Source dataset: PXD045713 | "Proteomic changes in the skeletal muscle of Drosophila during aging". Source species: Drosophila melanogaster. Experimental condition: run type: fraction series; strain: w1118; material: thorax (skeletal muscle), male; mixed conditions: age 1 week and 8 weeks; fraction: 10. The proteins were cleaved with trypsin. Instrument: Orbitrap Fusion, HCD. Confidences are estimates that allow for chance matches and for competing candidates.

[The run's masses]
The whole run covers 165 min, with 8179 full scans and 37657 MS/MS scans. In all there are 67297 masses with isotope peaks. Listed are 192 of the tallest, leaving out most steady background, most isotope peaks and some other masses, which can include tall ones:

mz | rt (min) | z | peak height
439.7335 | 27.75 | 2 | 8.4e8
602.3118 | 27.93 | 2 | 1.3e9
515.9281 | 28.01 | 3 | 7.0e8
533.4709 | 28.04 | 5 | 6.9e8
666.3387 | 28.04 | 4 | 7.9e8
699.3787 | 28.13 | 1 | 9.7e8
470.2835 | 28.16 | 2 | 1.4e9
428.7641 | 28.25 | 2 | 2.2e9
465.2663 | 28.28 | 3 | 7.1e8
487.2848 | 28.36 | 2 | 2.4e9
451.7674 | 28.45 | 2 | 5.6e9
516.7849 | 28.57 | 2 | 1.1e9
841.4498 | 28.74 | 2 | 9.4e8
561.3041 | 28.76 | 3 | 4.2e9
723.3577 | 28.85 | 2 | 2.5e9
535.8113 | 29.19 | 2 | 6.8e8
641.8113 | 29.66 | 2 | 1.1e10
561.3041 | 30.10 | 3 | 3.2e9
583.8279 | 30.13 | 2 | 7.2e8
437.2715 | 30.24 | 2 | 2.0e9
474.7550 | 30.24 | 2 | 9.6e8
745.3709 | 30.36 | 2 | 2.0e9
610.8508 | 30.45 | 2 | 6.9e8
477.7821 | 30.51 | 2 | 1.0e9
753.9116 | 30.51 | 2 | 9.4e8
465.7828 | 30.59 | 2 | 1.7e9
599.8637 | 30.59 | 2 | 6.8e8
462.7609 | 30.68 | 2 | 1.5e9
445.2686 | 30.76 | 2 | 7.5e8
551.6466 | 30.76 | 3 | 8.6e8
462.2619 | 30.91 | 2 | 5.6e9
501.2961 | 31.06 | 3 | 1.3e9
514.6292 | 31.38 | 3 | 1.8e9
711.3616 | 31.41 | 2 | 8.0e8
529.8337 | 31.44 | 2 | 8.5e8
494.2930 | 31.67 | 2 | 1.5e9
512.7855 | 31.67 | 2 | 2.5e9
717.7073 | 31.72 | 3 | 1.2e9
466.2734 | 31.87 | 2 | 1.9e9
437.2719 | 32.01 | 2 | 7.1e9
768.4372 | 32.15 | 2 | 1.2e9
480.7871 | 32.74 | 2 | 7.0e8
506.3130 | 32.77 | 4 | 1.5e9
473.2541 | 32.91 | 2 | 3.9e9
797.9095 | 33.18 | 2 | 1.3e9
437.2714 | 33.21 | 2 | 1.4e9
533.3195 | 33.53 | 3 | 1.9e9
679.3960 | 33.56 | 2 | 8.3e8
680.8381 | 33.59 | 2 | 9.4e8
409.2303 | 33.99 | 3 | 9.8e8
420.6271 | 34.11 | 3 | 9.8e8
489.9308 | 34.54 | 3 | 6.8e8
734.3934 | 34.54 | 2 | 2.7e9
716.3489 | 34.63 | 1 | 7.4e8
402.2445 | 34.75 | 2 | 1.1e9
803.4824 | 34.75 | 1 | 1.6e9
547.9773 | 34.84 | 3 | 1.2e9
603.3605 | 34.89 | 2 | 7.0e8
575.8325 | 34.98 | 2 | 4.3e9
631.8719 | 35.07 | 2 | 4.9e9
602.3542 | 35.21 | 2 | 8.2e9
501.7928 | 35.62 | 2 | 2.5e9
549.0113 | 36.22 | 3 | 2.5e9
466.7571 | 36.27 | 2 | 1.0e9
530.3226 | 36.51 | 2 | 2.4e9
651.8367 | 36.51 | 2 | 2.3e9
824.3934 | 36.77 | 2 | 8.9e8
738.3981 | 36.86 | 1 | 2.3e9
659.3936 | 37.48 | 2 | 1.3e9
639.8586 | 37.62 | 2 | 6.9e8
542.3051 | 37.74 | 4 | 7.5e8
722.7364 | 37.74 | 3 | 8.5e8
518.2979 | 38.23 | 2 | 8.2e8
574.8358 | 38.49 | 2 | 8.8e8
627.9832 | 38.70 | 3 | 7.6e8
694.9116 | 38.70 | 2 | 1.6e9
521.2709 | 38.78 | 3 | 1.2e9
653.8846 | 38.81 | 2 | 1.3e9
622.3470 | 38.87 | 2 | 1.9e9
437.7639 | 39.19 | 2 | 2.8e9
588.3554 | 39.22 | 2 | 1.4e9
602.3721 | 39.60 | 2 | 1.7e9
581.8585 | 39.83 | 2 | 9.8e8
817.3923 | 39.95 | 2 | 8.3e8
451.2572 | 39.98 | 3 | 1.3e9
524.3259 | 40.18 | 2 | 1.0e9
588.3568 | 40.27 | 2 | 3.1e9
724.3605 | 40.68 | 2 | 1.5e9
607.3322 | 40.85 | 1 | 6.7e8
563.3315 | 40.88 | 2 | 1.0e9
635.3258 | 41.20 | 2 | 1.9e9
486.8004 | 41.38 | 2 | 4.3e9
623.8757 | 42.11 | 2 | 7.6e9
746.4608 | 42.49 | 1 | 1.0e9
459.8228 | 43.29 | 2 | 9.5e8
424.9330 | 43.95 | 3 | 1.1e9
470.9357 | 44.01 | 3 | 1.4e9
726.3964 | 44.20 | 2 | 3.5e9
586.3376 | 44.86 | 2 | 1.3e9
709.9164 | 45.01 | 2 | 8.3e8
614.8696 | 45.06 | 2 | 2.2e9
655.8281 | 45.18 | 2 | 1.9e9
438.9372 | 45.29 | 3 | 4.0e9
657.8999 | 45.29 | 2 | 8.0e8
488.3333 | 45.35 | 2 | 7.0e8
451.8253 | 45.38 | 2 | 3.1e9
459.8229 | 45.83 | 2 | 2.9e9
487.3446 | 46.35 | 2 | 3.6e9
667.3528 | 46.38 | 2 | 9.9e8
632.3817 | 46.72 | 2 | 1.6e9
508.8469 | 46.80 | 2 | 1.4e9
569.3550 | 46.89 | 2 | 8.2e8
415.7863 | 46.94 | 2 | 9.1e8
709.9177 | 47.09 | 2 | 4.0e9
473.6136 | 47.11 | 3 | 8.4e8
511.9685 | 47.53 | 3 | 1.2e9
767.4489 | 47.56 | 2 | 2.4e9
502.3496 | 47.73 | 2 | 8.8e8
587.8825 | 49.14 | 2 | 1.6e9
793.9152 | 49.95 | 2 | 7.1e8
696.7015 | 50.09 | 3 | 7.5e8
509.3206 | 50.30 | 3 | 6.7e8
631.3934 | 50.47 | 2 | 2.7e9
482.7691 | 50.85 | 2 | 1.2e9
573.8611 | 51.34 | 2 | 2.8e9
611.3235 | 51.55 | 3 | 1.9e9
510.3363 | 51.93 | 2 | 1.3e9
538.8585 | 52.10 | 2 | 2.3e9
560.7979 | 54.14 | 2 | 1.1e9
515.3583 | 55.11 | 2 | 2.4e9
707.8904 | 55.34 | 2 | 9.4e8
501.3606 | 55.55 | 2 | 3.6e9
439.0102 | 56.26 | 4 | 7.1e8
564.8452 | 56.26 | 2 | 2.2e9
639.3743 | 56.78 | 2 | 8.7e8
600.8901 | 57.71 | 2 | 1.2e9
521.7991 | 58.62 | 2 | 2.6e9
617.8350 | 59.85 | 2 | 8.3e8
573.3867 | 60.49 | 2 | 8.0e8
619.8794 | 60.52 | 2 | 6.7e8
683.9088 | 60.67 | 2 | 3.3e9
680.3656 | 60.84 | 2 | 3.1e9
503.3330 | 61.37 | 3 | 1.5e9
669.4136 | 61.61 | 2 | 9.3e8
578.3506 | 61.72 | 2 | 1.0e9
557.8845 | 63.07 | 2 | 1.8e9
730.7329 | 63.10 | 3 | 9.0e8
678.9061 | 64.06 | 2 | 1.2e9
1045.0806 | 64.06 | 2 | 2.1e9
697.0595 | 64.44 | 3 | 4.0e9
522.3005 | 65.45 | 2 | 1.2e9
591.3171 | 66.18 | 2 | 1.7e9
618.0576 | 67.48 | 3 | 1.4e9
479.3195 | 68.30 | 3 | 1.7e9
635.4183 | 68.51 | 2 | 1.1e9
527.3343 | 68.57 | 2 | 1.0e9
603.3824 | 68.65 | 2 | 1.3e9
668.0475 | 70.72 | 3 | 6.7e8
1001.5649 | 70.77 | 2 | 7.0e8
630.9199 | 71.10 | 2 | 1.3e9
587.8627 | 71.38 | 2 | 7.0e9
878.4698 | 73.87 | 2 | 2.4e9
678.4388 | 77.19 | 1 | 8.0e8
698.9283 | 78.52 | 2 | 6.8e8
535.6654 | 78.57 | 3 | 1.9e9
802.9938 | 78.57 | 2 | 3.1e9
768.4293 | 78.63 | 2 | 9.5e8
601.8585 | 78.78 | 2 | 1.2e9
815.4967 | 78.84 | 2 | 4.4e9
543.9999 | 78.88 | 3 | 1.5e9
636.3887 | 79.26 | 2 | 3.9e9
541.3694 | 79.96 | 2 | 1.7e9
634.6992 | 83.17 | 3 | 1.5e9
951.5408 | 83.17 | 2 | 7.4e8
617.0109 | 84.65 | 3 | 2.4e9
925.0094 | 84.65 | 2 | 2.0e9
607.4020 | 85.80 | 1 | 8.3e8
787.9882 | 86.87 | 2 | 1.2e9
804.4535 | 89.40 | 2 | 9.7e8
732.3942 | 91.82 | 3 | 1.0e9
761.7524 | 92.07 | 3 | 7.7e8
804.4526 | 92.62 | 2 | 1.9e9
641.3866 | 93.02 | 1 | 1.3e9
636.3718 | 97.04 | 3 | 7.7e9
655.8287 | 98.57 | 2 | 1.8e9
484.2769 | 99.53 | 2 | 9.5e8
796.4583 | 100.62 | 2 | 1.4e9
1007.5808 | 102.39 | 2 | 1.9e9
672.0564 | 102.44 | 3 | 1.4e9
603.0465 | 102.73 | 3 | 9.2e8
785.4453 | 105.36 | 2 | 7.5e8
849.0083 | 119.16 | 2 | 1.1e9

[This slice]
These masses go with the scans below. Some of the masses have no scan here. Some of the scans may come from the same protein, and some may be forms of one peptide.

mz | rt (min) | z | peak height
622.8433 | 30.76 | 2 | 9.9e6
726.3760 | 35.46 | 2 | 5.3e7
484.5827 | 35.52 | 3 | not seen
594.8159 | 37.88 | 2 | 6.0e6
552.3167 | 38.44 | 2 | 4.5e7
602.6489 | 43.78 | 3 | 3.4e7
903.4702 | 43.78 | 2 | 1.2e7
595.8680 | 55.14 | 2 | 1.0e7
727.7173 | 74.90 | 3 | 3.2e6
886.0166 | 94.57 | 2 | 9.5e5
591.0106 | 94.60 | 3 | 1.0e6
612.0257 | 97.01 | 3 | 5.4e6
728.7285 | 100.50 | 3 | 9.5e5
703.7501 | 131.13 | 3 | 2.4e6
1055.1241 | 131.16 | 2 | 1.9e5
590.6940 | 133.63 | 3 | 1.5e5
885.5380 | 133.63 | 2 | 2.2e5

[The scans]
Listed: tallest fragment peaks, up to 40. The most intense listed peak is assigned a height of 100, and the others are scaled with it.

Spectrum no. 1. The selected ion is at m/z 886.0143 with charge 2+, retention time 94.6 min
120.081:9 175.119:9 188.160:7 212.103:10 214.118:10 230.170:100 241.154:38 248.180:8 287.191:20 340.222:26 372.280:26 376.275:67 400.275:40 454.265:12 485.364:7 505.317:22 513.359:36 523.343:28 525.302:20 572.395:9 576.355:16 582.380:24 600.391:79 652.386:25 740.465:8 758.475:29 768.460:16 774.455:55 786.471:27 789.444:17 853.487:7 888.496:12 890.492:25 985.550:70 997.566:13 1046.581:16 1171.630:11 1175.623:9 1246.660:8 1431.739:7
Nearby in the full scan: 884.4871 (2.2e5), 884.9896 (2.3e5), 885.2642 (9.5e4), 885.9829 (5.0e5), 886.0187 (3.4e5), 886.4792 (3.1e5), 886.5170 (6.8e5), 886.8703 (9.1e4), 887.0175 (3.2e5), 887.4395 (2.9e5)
Assignment: [TMT6plex]-GILSWPNPTAEK[TMT6plex] (prob. 99%)
Fragment matches: int(PN) = 212.103, cleaved tag = 230.170, b1+ = 287.191, a2+ = 372.280, y1+ = 376.275, b2+ = 400.275, a3+ = 485.364, y2+ = 505.317, b3+ = 513.359, a4+ = 572.395, y3+ = 576.355, b4-H2O+ = 582.380, b4+ = 600.391, a5+ = 758.475, b5-H2O+ = 768.460, y5+ = 774.455, b5+ = 786.471, y6+ = 888.496, y7+ = 985.550, b7+ = 997.566, y8+ = 1171.630

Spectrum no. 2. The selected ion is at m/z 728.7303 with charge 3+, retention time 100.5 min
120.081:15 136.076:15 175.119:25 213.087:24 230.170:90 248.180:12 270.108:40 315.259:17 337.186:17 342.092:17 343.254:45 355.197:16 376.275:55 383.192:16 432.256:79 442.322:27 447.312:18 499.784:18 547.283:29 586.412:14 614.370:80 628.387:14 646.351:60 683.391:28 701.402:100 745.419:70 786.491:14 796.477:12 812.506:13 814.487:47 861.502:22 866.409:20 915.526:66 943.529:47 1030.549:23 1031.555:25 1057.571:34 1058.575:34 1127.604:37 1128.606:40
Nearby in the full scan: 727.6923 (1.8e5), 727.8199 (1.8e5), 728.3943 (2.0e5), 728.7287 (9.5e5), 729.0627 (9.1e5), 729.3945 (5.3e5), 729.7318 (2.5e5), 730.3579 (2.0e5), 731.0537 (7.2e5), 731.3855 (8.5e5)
Assignment: [TMT6plex]-IVGDSLENPDGLVVDSIGR (prob. 99%)
Fragment matches: y1+ = 175.119, int(PD) = 213.087, cleaved tag = 230.170, int(PDG) = 270.108, a1+ = 315.259, b1+ = 343.254, int(PDGL) = 383.192, y4+ = 432.256, b2+ = 442.322, y5+ = 547.283, b4+ = 614.370, y6+ = 646.351, b5-H2O+ = 683.391, b5+ = 701.402, y7+ = 745.419, a6+ = 786.491, b6-H2O+ = 796.477, b6+ = 814.487, y9+ = 915.526, b7+ = 943.529, y10+ = 1030.549, y10+ M+1 = 1031.555, b8+ = 1057.571, b8+ M+1 = 1058.575, y11+ = 1127.604, y11+ M+1 = 1128.606

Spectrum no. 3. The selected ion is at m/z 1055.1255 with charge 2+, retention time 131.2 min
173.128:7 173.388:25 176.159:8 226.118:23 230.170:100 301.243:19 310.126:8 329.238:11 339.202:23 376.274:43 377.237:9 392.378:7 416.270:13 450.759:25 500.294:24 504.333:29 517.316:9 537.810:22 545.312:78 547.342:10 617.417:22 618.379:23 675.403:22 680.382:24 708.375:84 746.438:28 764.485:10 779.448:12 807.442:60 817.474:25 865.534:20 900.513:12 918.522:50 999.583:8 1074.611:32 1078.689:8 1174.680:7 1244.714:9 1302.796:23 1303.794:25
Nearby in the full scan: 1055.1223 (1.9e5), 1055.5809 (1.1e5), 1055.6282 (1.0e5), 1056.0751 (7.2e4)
Assignment: [TMT6plex]-VSEYVPQIVTFIQK[TMT6plex] (prob. 99%)
Fragment matches: int(PQ) = 226.118, cleaved tag = 230.170, a1+ = 301.243, b1+ = 329.238, int(PQI) = 339.202, y1+ = 376.274, b2+ = 416.270, y2+ = 504.333, a3+ = 517.316, b3+ = 545.312, y3+ = 617.417, a4+ = 680.382, b4+ = 708.375, y4+ = 764.485, a5+ = 779.448, b5+ = 807.442, y5+ = 865.534, b9+ = 1244.714, y9+ = 1302.796, y9+ M+1 = 1303.794

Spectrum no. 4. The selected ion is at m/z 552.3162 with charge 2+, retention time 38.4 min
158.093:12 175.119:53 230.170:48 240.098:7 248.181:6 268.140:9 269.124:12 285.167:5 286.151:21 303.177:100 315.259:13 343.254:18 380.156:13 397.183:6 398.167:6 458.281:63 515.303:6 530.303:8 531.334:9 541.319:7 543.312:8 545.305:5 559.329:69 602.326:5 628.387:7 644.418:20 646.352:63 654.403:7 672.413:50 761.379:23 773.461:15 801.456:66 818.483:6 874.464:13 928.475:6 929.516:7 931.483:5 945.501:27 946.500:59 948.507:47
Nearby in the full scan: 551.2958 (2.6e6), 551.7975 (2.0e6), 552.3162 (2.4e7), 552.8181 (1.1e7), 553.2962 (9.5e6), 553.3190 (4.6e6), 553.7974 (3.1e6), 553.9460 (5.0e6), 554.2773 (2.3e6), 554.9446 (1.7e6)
Assignment: [TMT6plex]-LDTIEQR (prob. 99%)
Fragment matches: y1-NH3+ = 158.093, y1+ = 175.119, cleaved tag = 230.170, y2-H2O+ = 285.167, y2-NH3+ = 286.151, y2+ = 303.177, a1+ = 315.259, b1+ = 343.254, b2+ = 458.281, a3+ = 531.334, b3-H2O+ = 541.319, p-H2O++ = 543.312, y4+ = 545.305, b3+ = 559.329, a4+ = 644.418, y5+ = 646.352, b4-H2O+ = 654.403, b4+ = 672.413, y6+ = 761.379, a5+ = 773.461, b5+ = 801.456, b6+ = 929.516

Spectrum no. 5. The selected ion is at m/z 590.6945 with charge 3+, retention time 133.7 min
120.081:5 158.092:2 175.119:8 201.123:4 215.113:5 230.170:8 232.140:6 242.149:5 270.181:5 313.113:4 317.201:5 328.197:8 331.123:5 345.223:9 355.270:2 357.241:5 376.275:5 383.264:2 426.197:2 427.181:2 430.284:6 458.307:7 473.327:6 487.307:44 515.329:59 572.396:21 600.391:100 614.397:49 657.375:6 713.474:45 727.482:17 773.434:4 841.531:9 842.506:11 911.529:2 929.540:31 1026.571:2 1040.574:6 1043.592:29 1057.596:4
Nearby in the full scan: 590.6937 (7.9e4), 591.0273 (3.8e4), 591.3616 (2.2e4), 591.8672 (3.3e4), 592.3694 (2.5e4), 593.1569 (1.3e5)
Assignment: [TMT6plex]-SLGLLQSDIVGLIGR (prob. 50%); [TMT6plex]-SLGLLQSDIVGIIGR (prob. 50%)
The sequence fits with Ile and with Leu.
Fragment matches, taking the likeliest candidate: y1-NH3+ = 158.092, y1+ = 175.119, y2-NH3+ = 215.113, cleaved tag = 230.170, y2+ = 232.140, int(LQ) = 242.149, int(IVG) = 270.181, int(QSD-H2O) = 313.113, b1+ = 317.201, y3-NH3+ = 328.197, int(QSD) = 331.123, y3+ = 345.223, int(IVGL) = 383.264, b2+ = 430.284, y4+ = 458.307, b3+ = 487.307, y5+ = 515.329, a4+ = 572.396, b4+ = 600.391, y6+ = 614.397, b5+ = 713.474, y7+ = 727.482, b6+ = 841.531, y8+ = 842.506, y9+ = 929.540, b8-NH3+ = 1026.571, y10-NH3+ = 1040.574, b8+ = 1043.592, y10+ = 1057.596

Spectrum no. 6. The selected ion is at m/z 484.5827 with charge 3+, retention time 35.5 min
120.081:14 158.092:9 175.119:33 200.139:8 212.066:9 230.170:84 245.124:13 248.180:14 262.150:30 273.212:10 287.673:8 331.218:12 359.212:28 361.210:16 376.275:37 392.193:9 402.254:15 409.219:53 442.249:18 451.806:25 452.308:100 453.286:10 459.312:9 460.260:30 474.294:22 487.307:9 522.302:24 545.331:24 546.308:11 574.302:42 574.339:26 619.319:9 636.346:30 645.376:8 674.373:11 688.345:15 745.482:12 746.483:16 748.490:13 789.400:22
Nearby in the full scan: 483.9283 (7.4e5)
Assignment: [TMT6plex]-ETNNQNIFSR (prob. 90%)
Fragment matches: imm F = 120.081, y1-NH3+ = 158.092, y1+ = 175.119, cleaved tag = 230.170, y2-NH3+ = 245.124, y2+ = 262.150, a1+ = 331.218, b1+ = 359.212, y3-NH3+ = 392.193, y3+ = 409.219, b2-H2O+ = 442.249, b2+ = 460.260, y4+ = 522.302, a3+ = 546.308, b3+ = 574.302, y5-NH3+ = 619.319, y5+ = 636.346, b4+ = 688.345

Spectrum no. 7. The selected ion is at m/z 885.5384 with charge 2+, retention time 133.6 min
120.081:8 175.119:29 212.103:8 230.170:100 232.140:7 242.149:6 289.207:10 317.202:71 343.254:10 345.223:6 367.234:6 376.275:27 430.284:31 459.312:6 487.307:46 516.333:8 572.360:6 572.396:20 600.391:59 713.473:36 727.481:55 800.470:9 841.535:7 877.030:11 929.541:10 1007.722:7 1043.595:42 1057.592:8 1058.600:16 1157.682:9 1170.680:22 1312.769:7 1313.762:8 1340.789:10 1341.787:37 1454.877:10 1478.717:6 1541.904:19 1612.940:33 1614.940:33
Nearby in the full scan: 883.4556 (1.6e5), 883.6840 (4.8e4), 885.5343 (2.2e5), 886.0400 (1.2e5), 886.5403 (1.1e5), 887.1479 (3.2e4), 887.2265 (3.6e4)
Assignment: [TMT6plex]-SLGLLQSDIVGLIGR (prob. 50%); [TMT6plex]-SLGLLQSDIVGIIGR (prob. 50%)
The sequence fits with Ile and with Leu.
Fragment matches, taking the likeliest candidate: y1+ = 175.119, cleaved tag = 230.170, y2+ = 232.140, int(LQ) = 242.149, a1+ = 289.207, b1+ = 317.202, y3+ = 345.223, b2+ = 430.284, a3+ = 459.312, b3+ = 487.307, a4+ = 572.396, b4+ = 600.391, b5+ = 713.473, y7+ = 727.481, b6+ = 841.535, p-NH3++ = 877.030, y9+ = 929.541, b8+ = 1043.595, y10+ = 1057.592, y11+ = 1170.680, b11+ = 1312.769, b11+ M+1 = 1313.762, y13+ = 1340.789

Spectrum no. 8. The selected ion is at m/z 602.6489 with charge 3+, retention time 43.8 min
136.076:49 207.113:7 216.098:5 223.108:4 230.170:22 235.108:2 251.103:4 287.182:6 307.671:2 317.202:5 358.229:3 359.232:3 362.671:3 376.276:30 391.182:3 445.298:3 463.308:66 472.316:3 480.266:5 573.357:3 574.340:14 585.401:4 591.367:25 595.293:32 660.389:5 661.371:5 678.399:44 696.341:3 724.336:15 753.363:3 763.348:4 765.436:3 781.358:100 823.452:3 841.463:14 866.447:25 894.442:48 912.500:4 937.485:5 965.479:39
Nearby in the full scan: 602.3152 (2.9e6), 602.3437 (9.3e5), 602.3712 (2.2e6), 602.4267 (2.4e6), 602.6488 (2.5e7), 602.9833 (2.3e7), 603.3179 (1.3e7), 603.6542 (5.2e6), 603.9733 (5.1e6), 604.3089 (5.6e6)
Assignment: [TMT6plex]-SYDEGLAYSQSK[TMT6plex] (prob. 99%)
Fragment matches: imm Y = 136.076, int(AY-CO) = 207.113, int(SQ) = 216.098, int(YS-CO) = 223.108, cleaved tag = 230.170, int(AY) = 235.108, int(YS) = 251.103, y3-H2O++ = 287.182, b1+ = 317.202, y1+ = 376.276, y2-H2O+ = 445.298, y2+ = 463.308, b2+ = 480.266, y3-H2O+ = 573.357, y3-NH3+ = 574.340, y3+ = 591.367, b3+ = 595.293, y4-H2O+ = 660.389, y4-NH3+ = 661.371, y4+ = 678.399, a4+ = 696.341, b4+ = 724.336, a5+ = 753.363, b5-H2O+ = 763.348, b5+ = 781.358, y5-H2O+ = 823.452, y5+ = 841.463, a6+ = 866.447, b6+ = 894.442, y6+ = 912.500, a7+ = 937.485, b7+ = 965.479

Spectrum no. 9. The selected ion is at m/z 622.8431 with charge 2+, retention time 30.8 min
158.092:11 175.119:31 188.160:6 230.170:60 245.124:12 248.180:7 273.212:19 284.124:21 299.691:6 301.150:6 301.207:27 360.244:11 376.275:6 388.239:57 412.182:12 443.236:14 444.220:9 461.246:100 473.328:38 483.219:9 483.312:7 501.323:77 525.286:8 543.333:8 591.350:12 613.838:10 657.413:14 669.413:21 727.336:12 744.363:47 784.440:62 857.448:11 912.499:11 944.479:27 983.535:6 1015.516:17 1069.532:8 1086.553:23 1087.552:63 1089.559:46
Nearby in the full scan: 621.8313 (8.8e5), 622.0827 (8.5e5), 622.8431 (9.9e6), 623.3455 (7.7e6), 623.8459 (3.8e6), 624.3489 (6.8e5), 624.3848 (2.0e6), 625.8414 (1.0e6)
Assignment: [TMT6plex]-ASLPADQASR (prob. 99%)
Fragment matches: y1-NH3+ = 158.092, y1+ = 175.119, cleaved tag = 230.170, y2-NH3+ = 245.124, a1+ = 273.212, int(PAD) = 284.124, b1+ = 301.207, a2+ = 360.244, b2+ = 388.239, int(PADQ) = 412.182, y4-H2O+ = 443.236, y4-NH3+ = 444.220, y4+ = 461.246, a3+ = 473.328, int(PADQA) = 483.219, b3-H2O+ = 483.312, b3+ = 501.323, p-H2O++ = 613.838, b5+ = 669.413, y7-NH3+ = 727.336, y7+ = 744.363, b6+ = 784.440, y8+ = 857.448, b7+ = 912.499, y9+ = 944.479, b8+ = 983.535

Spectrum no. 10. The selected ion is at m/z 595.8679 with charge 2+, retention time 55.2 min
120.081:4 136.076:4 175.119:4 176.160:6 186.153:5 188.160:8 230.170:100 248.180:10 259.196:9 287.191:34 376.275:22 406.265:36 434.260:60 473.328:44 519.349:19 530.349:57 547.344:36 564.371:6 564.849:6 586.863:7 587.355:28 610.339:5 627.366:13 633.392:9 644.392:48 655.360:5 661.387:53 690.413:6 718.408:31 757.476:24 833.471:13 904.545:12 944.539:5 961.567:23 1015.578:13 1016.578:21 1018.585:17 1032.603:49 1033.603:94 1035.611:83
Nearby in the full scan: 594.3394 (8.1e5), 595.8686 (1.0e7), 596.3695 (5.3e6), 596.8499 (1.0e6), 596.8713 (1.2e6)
Assignment: [TMT6plex]-GFLNGPK[TMT6plex] (prob. 99%)
Fragment matches: imm F = 120.081, cleaved tag = 230.170, a1+ = 259.196, b1+ = 287.191, y1+ = 376.275, a2+ = 406.265, b2+ = 434.260, y2+ = 473.328, a3+ = 519.349, y3+ = 530.349, b3+ = 547.344, p-H2O++ = 586.863, p-NH3++ = 587.355, y4-NH3+ = 627.366, a4+ = 633.392, y4+ = 644.392, b4+ = 661.387, a5+ = 690.413, b5+ = 718.408, y5+ = 757.476, y6+ = 904.545

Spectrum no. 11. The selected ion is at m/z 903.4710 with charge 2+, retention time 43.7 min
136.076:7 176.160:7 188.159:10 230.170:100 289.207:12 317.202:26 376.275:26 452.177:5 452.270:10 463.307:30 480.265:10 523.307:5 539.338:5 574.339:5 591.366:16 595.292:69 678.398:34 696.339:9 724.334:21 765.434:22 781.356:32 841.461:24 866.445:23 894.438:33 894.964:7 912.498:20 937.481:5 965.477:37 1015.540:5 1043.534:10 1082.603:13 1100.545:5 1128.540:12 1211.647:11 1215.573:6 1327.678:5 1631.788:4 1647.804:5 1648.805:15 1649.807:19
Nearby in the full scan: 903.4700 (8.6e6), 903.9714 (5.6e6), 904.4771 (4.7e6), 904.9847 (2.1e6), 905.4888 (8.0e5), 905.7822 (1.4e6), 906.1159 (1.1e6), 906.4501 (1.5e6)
The same neutral mass as scan 8, at another charge and at about the same time. Shared peaks include scan 8's b6+, b7+, y1+, y2+, y3+, y4+, y5+ and y6+.
Assignment: [TMT6plex]-SYDEGLAYSQSK[TMT6plex] (prob. 99%)
Fragment matches: imm Y = 136.076, cleaved tag = 230.170, a1+ = 289.207, b1+ = 317.202, y1+ = 376.275, a2+ = 452.270, y2+ = 463.307, b2+ = 480.265, y3-NH3+ = 574.339, y3+ = 591.366, b3+ = 595.292, y4+ = 678.398, a4+ = 696.339, b4+ = 724.334, b5+ = 781.356, y5+ = 841.461, a6+ = 866.445, b6+ = 894.438, y6+ = 912.498, a7+ = 937.481, b7+ = 965.477, y8+ = 1082.603, a8+ = 1100.545, b8+ = 1128.540, y9+ = 1211.647, b9+ = 1215.573

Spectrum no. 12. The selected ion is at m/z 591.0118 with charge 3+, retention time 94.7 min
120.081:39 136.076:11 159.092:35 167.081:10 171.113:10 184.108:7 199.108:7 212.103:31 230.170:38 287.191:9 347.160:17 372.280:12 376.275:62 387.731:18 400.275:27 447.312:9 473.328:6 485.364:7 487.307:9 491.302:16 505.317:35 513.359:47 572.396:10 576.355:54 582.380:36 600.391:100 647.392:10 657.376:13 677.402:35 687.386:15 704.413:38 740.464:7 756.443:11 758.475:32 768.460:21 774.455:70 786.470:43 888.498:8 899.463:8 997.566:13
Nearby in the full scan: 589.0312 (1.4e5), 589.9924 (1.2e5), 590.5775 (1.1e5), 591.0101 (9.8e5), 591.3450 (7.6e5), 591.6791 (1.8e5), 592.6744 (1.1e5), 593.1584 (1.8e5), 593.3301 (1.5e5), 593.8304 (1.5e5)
The same neutral mass as scan 1, at another charge and at about the same time. Shared peaks include scan 1's b4+, b5+, b7+, y1+, y2+, y3+, y5+ and y6+.
Assignment: [TMT6plex]-GILSWPNPTAEK[TMT6plex] (prob. 99%)
Fragment matches: imm W = 159.092, int(PT-CO) = 171.113, int(PN-CO) = 184.108, int(PT) = 199.108, int(PN) = 212.103, cleaved tag = 230.170, b1+ = 287.191, a2+ = 372.280, y1+ = 376.275, y5++ = 387.731, b2+ = 400.275, a3+ = 485.364, y2-H2O+ = 487.307, y2+ = 505.317, b3+ = 513.359, a4+ = 572.396, y3+ = 576.355, b4-H2O+ = 582.380, b4+ = 600.391, y4+ = 677.402, y5-H2O+ = 756.443, a5+ = 758.475, b5-H2O+ = 768.460, y5+ = 774.455, b5+ = 786.470, y6+ = 888.498, b7+ = 997.566

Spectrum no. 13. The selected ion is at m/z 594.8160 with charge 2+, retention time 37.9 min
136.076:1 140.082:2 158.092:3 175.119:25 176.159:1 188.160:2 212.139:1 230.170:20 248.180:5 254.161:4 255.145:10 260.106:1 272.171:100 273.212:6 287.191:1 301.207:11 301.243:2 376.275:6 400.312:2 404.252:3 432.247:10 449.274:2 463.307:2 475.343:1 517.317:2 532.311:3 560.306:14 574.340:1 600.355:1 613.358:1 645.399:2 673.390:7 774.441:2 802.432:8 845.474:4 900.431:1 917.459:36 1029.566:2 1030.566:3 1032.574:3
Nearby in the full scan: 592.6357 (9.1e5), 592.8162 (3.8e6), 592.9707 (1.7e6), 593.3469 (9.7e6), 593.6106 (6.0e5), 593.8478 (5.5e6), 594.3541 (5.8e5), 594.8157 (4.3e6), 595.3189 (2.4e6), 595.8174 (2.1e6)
Assignment: [TMT6plex]-AMQLEDPR (prob. 95%)
Fragment matches: y1-NH3+ = 158.092, y1+ = 175.119, cleaved tag = 230.170, y2-H2O+ = 254.161, y2-NH3+ = 255.145, int(MQ) = 260.106, y2+ = 272.171, a1+ = 273.212, b1+ = 301.207, a2+ = 404.252, b2+ = 432.247, a3+ = 532.311, b3+ = 560.306, a4+ = 645.399, b4+ = 673.390, a5+ = 774.441, b5+ = 802.432, b6-NH3+ = 900.431, b6+ = 917.459

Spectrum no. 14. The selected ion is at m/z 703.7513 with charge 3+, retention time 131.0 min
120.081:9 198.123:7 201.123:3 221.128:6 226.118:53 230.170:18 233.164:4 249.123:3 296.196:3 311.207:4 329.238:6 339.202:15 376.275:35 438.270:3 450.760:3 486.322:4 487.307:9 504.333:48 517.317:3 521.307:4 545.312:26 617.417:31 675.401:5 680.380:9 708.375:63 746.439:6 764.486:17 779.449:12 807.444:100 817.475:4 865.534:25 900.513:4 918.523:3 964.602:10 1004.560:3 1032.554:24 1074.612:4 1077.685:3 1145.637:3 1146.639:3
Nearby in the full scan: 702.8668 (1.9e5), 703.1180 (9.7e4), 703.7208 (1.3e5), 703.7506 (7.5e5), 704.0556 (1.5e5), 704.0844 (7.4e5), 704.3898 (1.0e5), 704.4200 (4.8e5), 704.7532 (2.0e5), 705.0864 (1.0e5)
Same neutral mass as scan 3, in a different charge state and at about the same time. Recurring here: that scan's b3+, b4+, b5+, y1+, y2+, y3+, y4+ and y5+.
Assignment: [TMT6plex]-VSEYVPQIVTFIQK[TMT6plex] (prob. 99%)
Fragment matches: imm F = 120.081, int(PQ-CO) = 198.123, int(VT) = 201.123, int(TF-CO) = 221.128, int(PQ) = 226.118, cleaved tag = 230.170, int(TF) = 249.123, b1+ = 329.238, int(PQI) = 339.202, y1+ = 376.275, int(VPQI) = 438.270, y2-H2O+ = 486.322, y2-NH3+ = 487.307, y2+ = 504.333, a3+ = 517.317, b3+ = 545.312, y3+ = 617.417, a4+ = 680.380, b4+ = 708.375, y4+ = 764.486, a5+ = 779.449, b5+ = 807.444, y5+ = 865.534, y6+ = 964.602, a7+ = 1004.560, b7+ = 1032.554, y7+ = 1077.685, b8+ = 1145.637, b8+ M+1 = 1146.639

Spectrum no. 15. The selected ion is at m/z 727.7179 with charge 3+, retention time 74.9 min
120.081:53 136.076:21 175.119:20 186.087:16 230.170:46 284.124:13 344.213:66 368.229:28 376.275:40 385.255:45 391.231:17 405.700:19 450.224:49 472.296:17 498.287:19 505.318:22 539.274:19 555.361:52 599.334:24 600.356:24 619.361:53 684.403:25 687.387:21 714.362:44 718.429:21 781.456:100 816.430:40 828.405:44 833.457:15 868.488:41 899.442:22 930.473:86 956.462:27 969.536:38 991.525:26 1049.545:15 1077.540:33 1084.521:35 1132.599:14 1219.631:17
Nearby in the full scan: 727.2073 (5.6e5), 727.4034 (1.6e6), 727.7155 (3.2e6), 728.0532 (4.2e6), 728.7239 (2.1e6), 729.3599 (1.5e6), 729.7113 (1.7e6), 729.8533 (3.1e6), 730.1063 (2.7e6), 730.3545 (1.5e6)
Assignment: [TMT6plex]-LEQSENFLGTDVNEK[TMT6plex] (prob. 99%)
Fragment matches: imm F = 120.081, cleaved tag = 230.170, y1+ = 376.275, b2+ = 472.296, y2+ = 505.318, b3+ = 600.356, y3+ = 619.361, b4+ = 687.387, y4+ = 718.429, b5+ = 816.430, y5+ = 833.457, b6+ = 930.473, y7+ = 991.525, a7+ = 1049.545, b7+ = 1077.540

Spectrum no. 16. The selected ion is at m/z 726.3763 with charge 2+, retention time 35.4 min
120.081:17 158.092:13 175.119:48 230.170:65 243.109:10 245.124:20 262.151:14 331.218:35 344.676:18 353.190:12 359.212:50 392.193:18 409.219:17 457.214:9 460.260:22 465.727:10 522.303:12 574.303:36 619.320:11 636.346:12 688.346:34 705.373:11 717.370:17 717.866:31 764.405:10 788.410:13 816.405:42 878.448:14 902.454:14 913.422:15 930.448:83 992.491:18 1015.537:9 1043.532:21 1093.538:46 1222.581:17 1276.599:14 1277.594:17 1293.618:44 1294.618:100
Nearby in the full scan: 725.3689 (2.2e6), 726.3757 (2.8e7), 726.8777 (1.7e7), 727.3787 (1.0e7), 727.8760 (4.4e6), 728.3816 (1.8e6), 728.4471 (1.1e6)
Same neutral mass as scan 6, at another charge and at about the same time. The peaks in common include that scan's b2+, b3+, b4+, y1+, y2+, y3+, y4+ and y5+.
Assignment: [TMT6plex]-ETNNQNIFSR (prob. 99%)
Fragment matches: imm F = 120.081, y1-NH3+ = 158.092, y1+ = 175.119, cleaved tag = 230.170, int(NQ) = 243.109, y2-NH3+ = 245.124, y2+ = 262.151, a1+ = 331.218, b1+ = 359.212, y3-NH3+ = 392.193, y3+ = 409.219, b2+ = 460.260, y4+ = 522.303, b3+ = 574.303, y5-NH3+ = 619.320, y5+ = 636.346, b4+ = 688.346, p-H2O++ = 717.370, p-NH3++ = 717.866, y6+ = 764.405, a5+ = 788.410, b5+ = 816.405, y7+ = 878.448, a6+ = 902.454, b6-NH3+ = 913.422, b6+ = 930.448, y8+ = 992.491, a7+ = 1015.537, b7+ = 1043.532, y9+ = 1093.538

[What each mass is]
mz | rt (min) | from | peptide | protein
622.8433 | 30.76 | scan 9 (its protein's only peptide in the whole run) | [TMT6plex]-ASLPADQASR | RH17287p (Q9VYU9) (rests on one peptide)
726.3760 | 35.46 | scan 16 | [TMT6plex]-ETNNQNIFSR | NADP-retinol dehydrogenase (C1C590)
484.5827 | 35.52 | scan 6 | [TMT6plex]-ETNNQNIFSR | NADP-retinol dehydrogenase (C1C590)
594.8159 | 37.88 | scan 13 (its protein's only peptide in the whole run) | [TMT6plex]-AMQLEDPR | Uncharacterized protein, isoform K (M9PFU5) (rests on one peptide)
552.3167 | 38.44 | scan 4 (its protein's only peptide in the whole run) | [TMT6plex]-LDTIEQR | DCTN2-p50 (rests on one peptide)
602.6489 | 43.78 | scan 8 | [TMT6plex]-SYDEGLAYSQSK[TMT6plex] | NADP-retinol dehydrogenase (C1C590)
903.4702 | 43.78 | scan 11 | [TMT6plex]-SYDEGLAYSQSK[TMT6plex] | NADP-retinol dehydrogenase (C1C590)
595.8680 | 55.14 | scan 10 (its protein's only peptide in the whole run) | [TMT6plex]-GFLNGPK[TMT6plex] | Uncharacterized protein, isoform D (Q8IRM2) (rests on one peptide)
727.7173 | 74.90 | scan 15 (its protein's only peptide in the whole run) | [TMT6plex]-LEQSENFLGTDVNEK[TMT6plex] | CSN5 (rests on one peptide)
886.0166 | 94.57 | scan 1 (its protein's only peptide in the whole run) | [TMT6plex]-GILSWPNPTAEK[TMT6plex] | Lethal (2) k05819, isoform A (Q9VQZ1) (rests on one peptide)
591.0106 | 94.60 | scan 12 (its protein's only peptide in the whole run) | [TMT6plex]-GILSWPNPTAEK[TMT6plex] | Lethal (2) k05819, isoform A (Q9VQZ1) (rests on one peptide)
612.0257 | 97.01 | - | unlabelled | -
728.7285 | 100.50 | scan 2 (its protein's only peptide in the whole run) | [TMT6plex]-IVGDSLENPDGLVVDSIGR | Lrp4 (rests on one peptide)
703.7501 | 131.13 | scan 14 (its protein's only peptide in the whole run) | [TMT6plex]-VSEYVPQIVTFIQK[TMT6plex] | CysRS (rests on one peptide)
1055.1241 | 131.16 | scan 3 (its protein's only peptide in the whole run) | [TMT6plex]-VSEYVPQIVTFIQK[TMT6plex] | CysRS (rests on one peptide)
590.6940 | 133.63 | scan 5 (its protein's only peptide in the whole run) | [TMT6plex]-SLGLLQSDIVGLIGR (I or L uncertain) | Acsx1R (rests on one peptide)
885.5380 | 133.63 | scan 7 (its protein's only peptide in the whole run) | [TMT6plex]-SLGLLQSDIVGLIGR (I or L uncertain) | Acsx1R (rests on one peptide)

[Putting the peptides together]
- Scans 6, 8, 11 and 16: 2 peptides of NADP-retinol dehydrogenase (CG2064-RA, C1C590). These scans cover residues 109-118 and 216-227 of its 349 residues.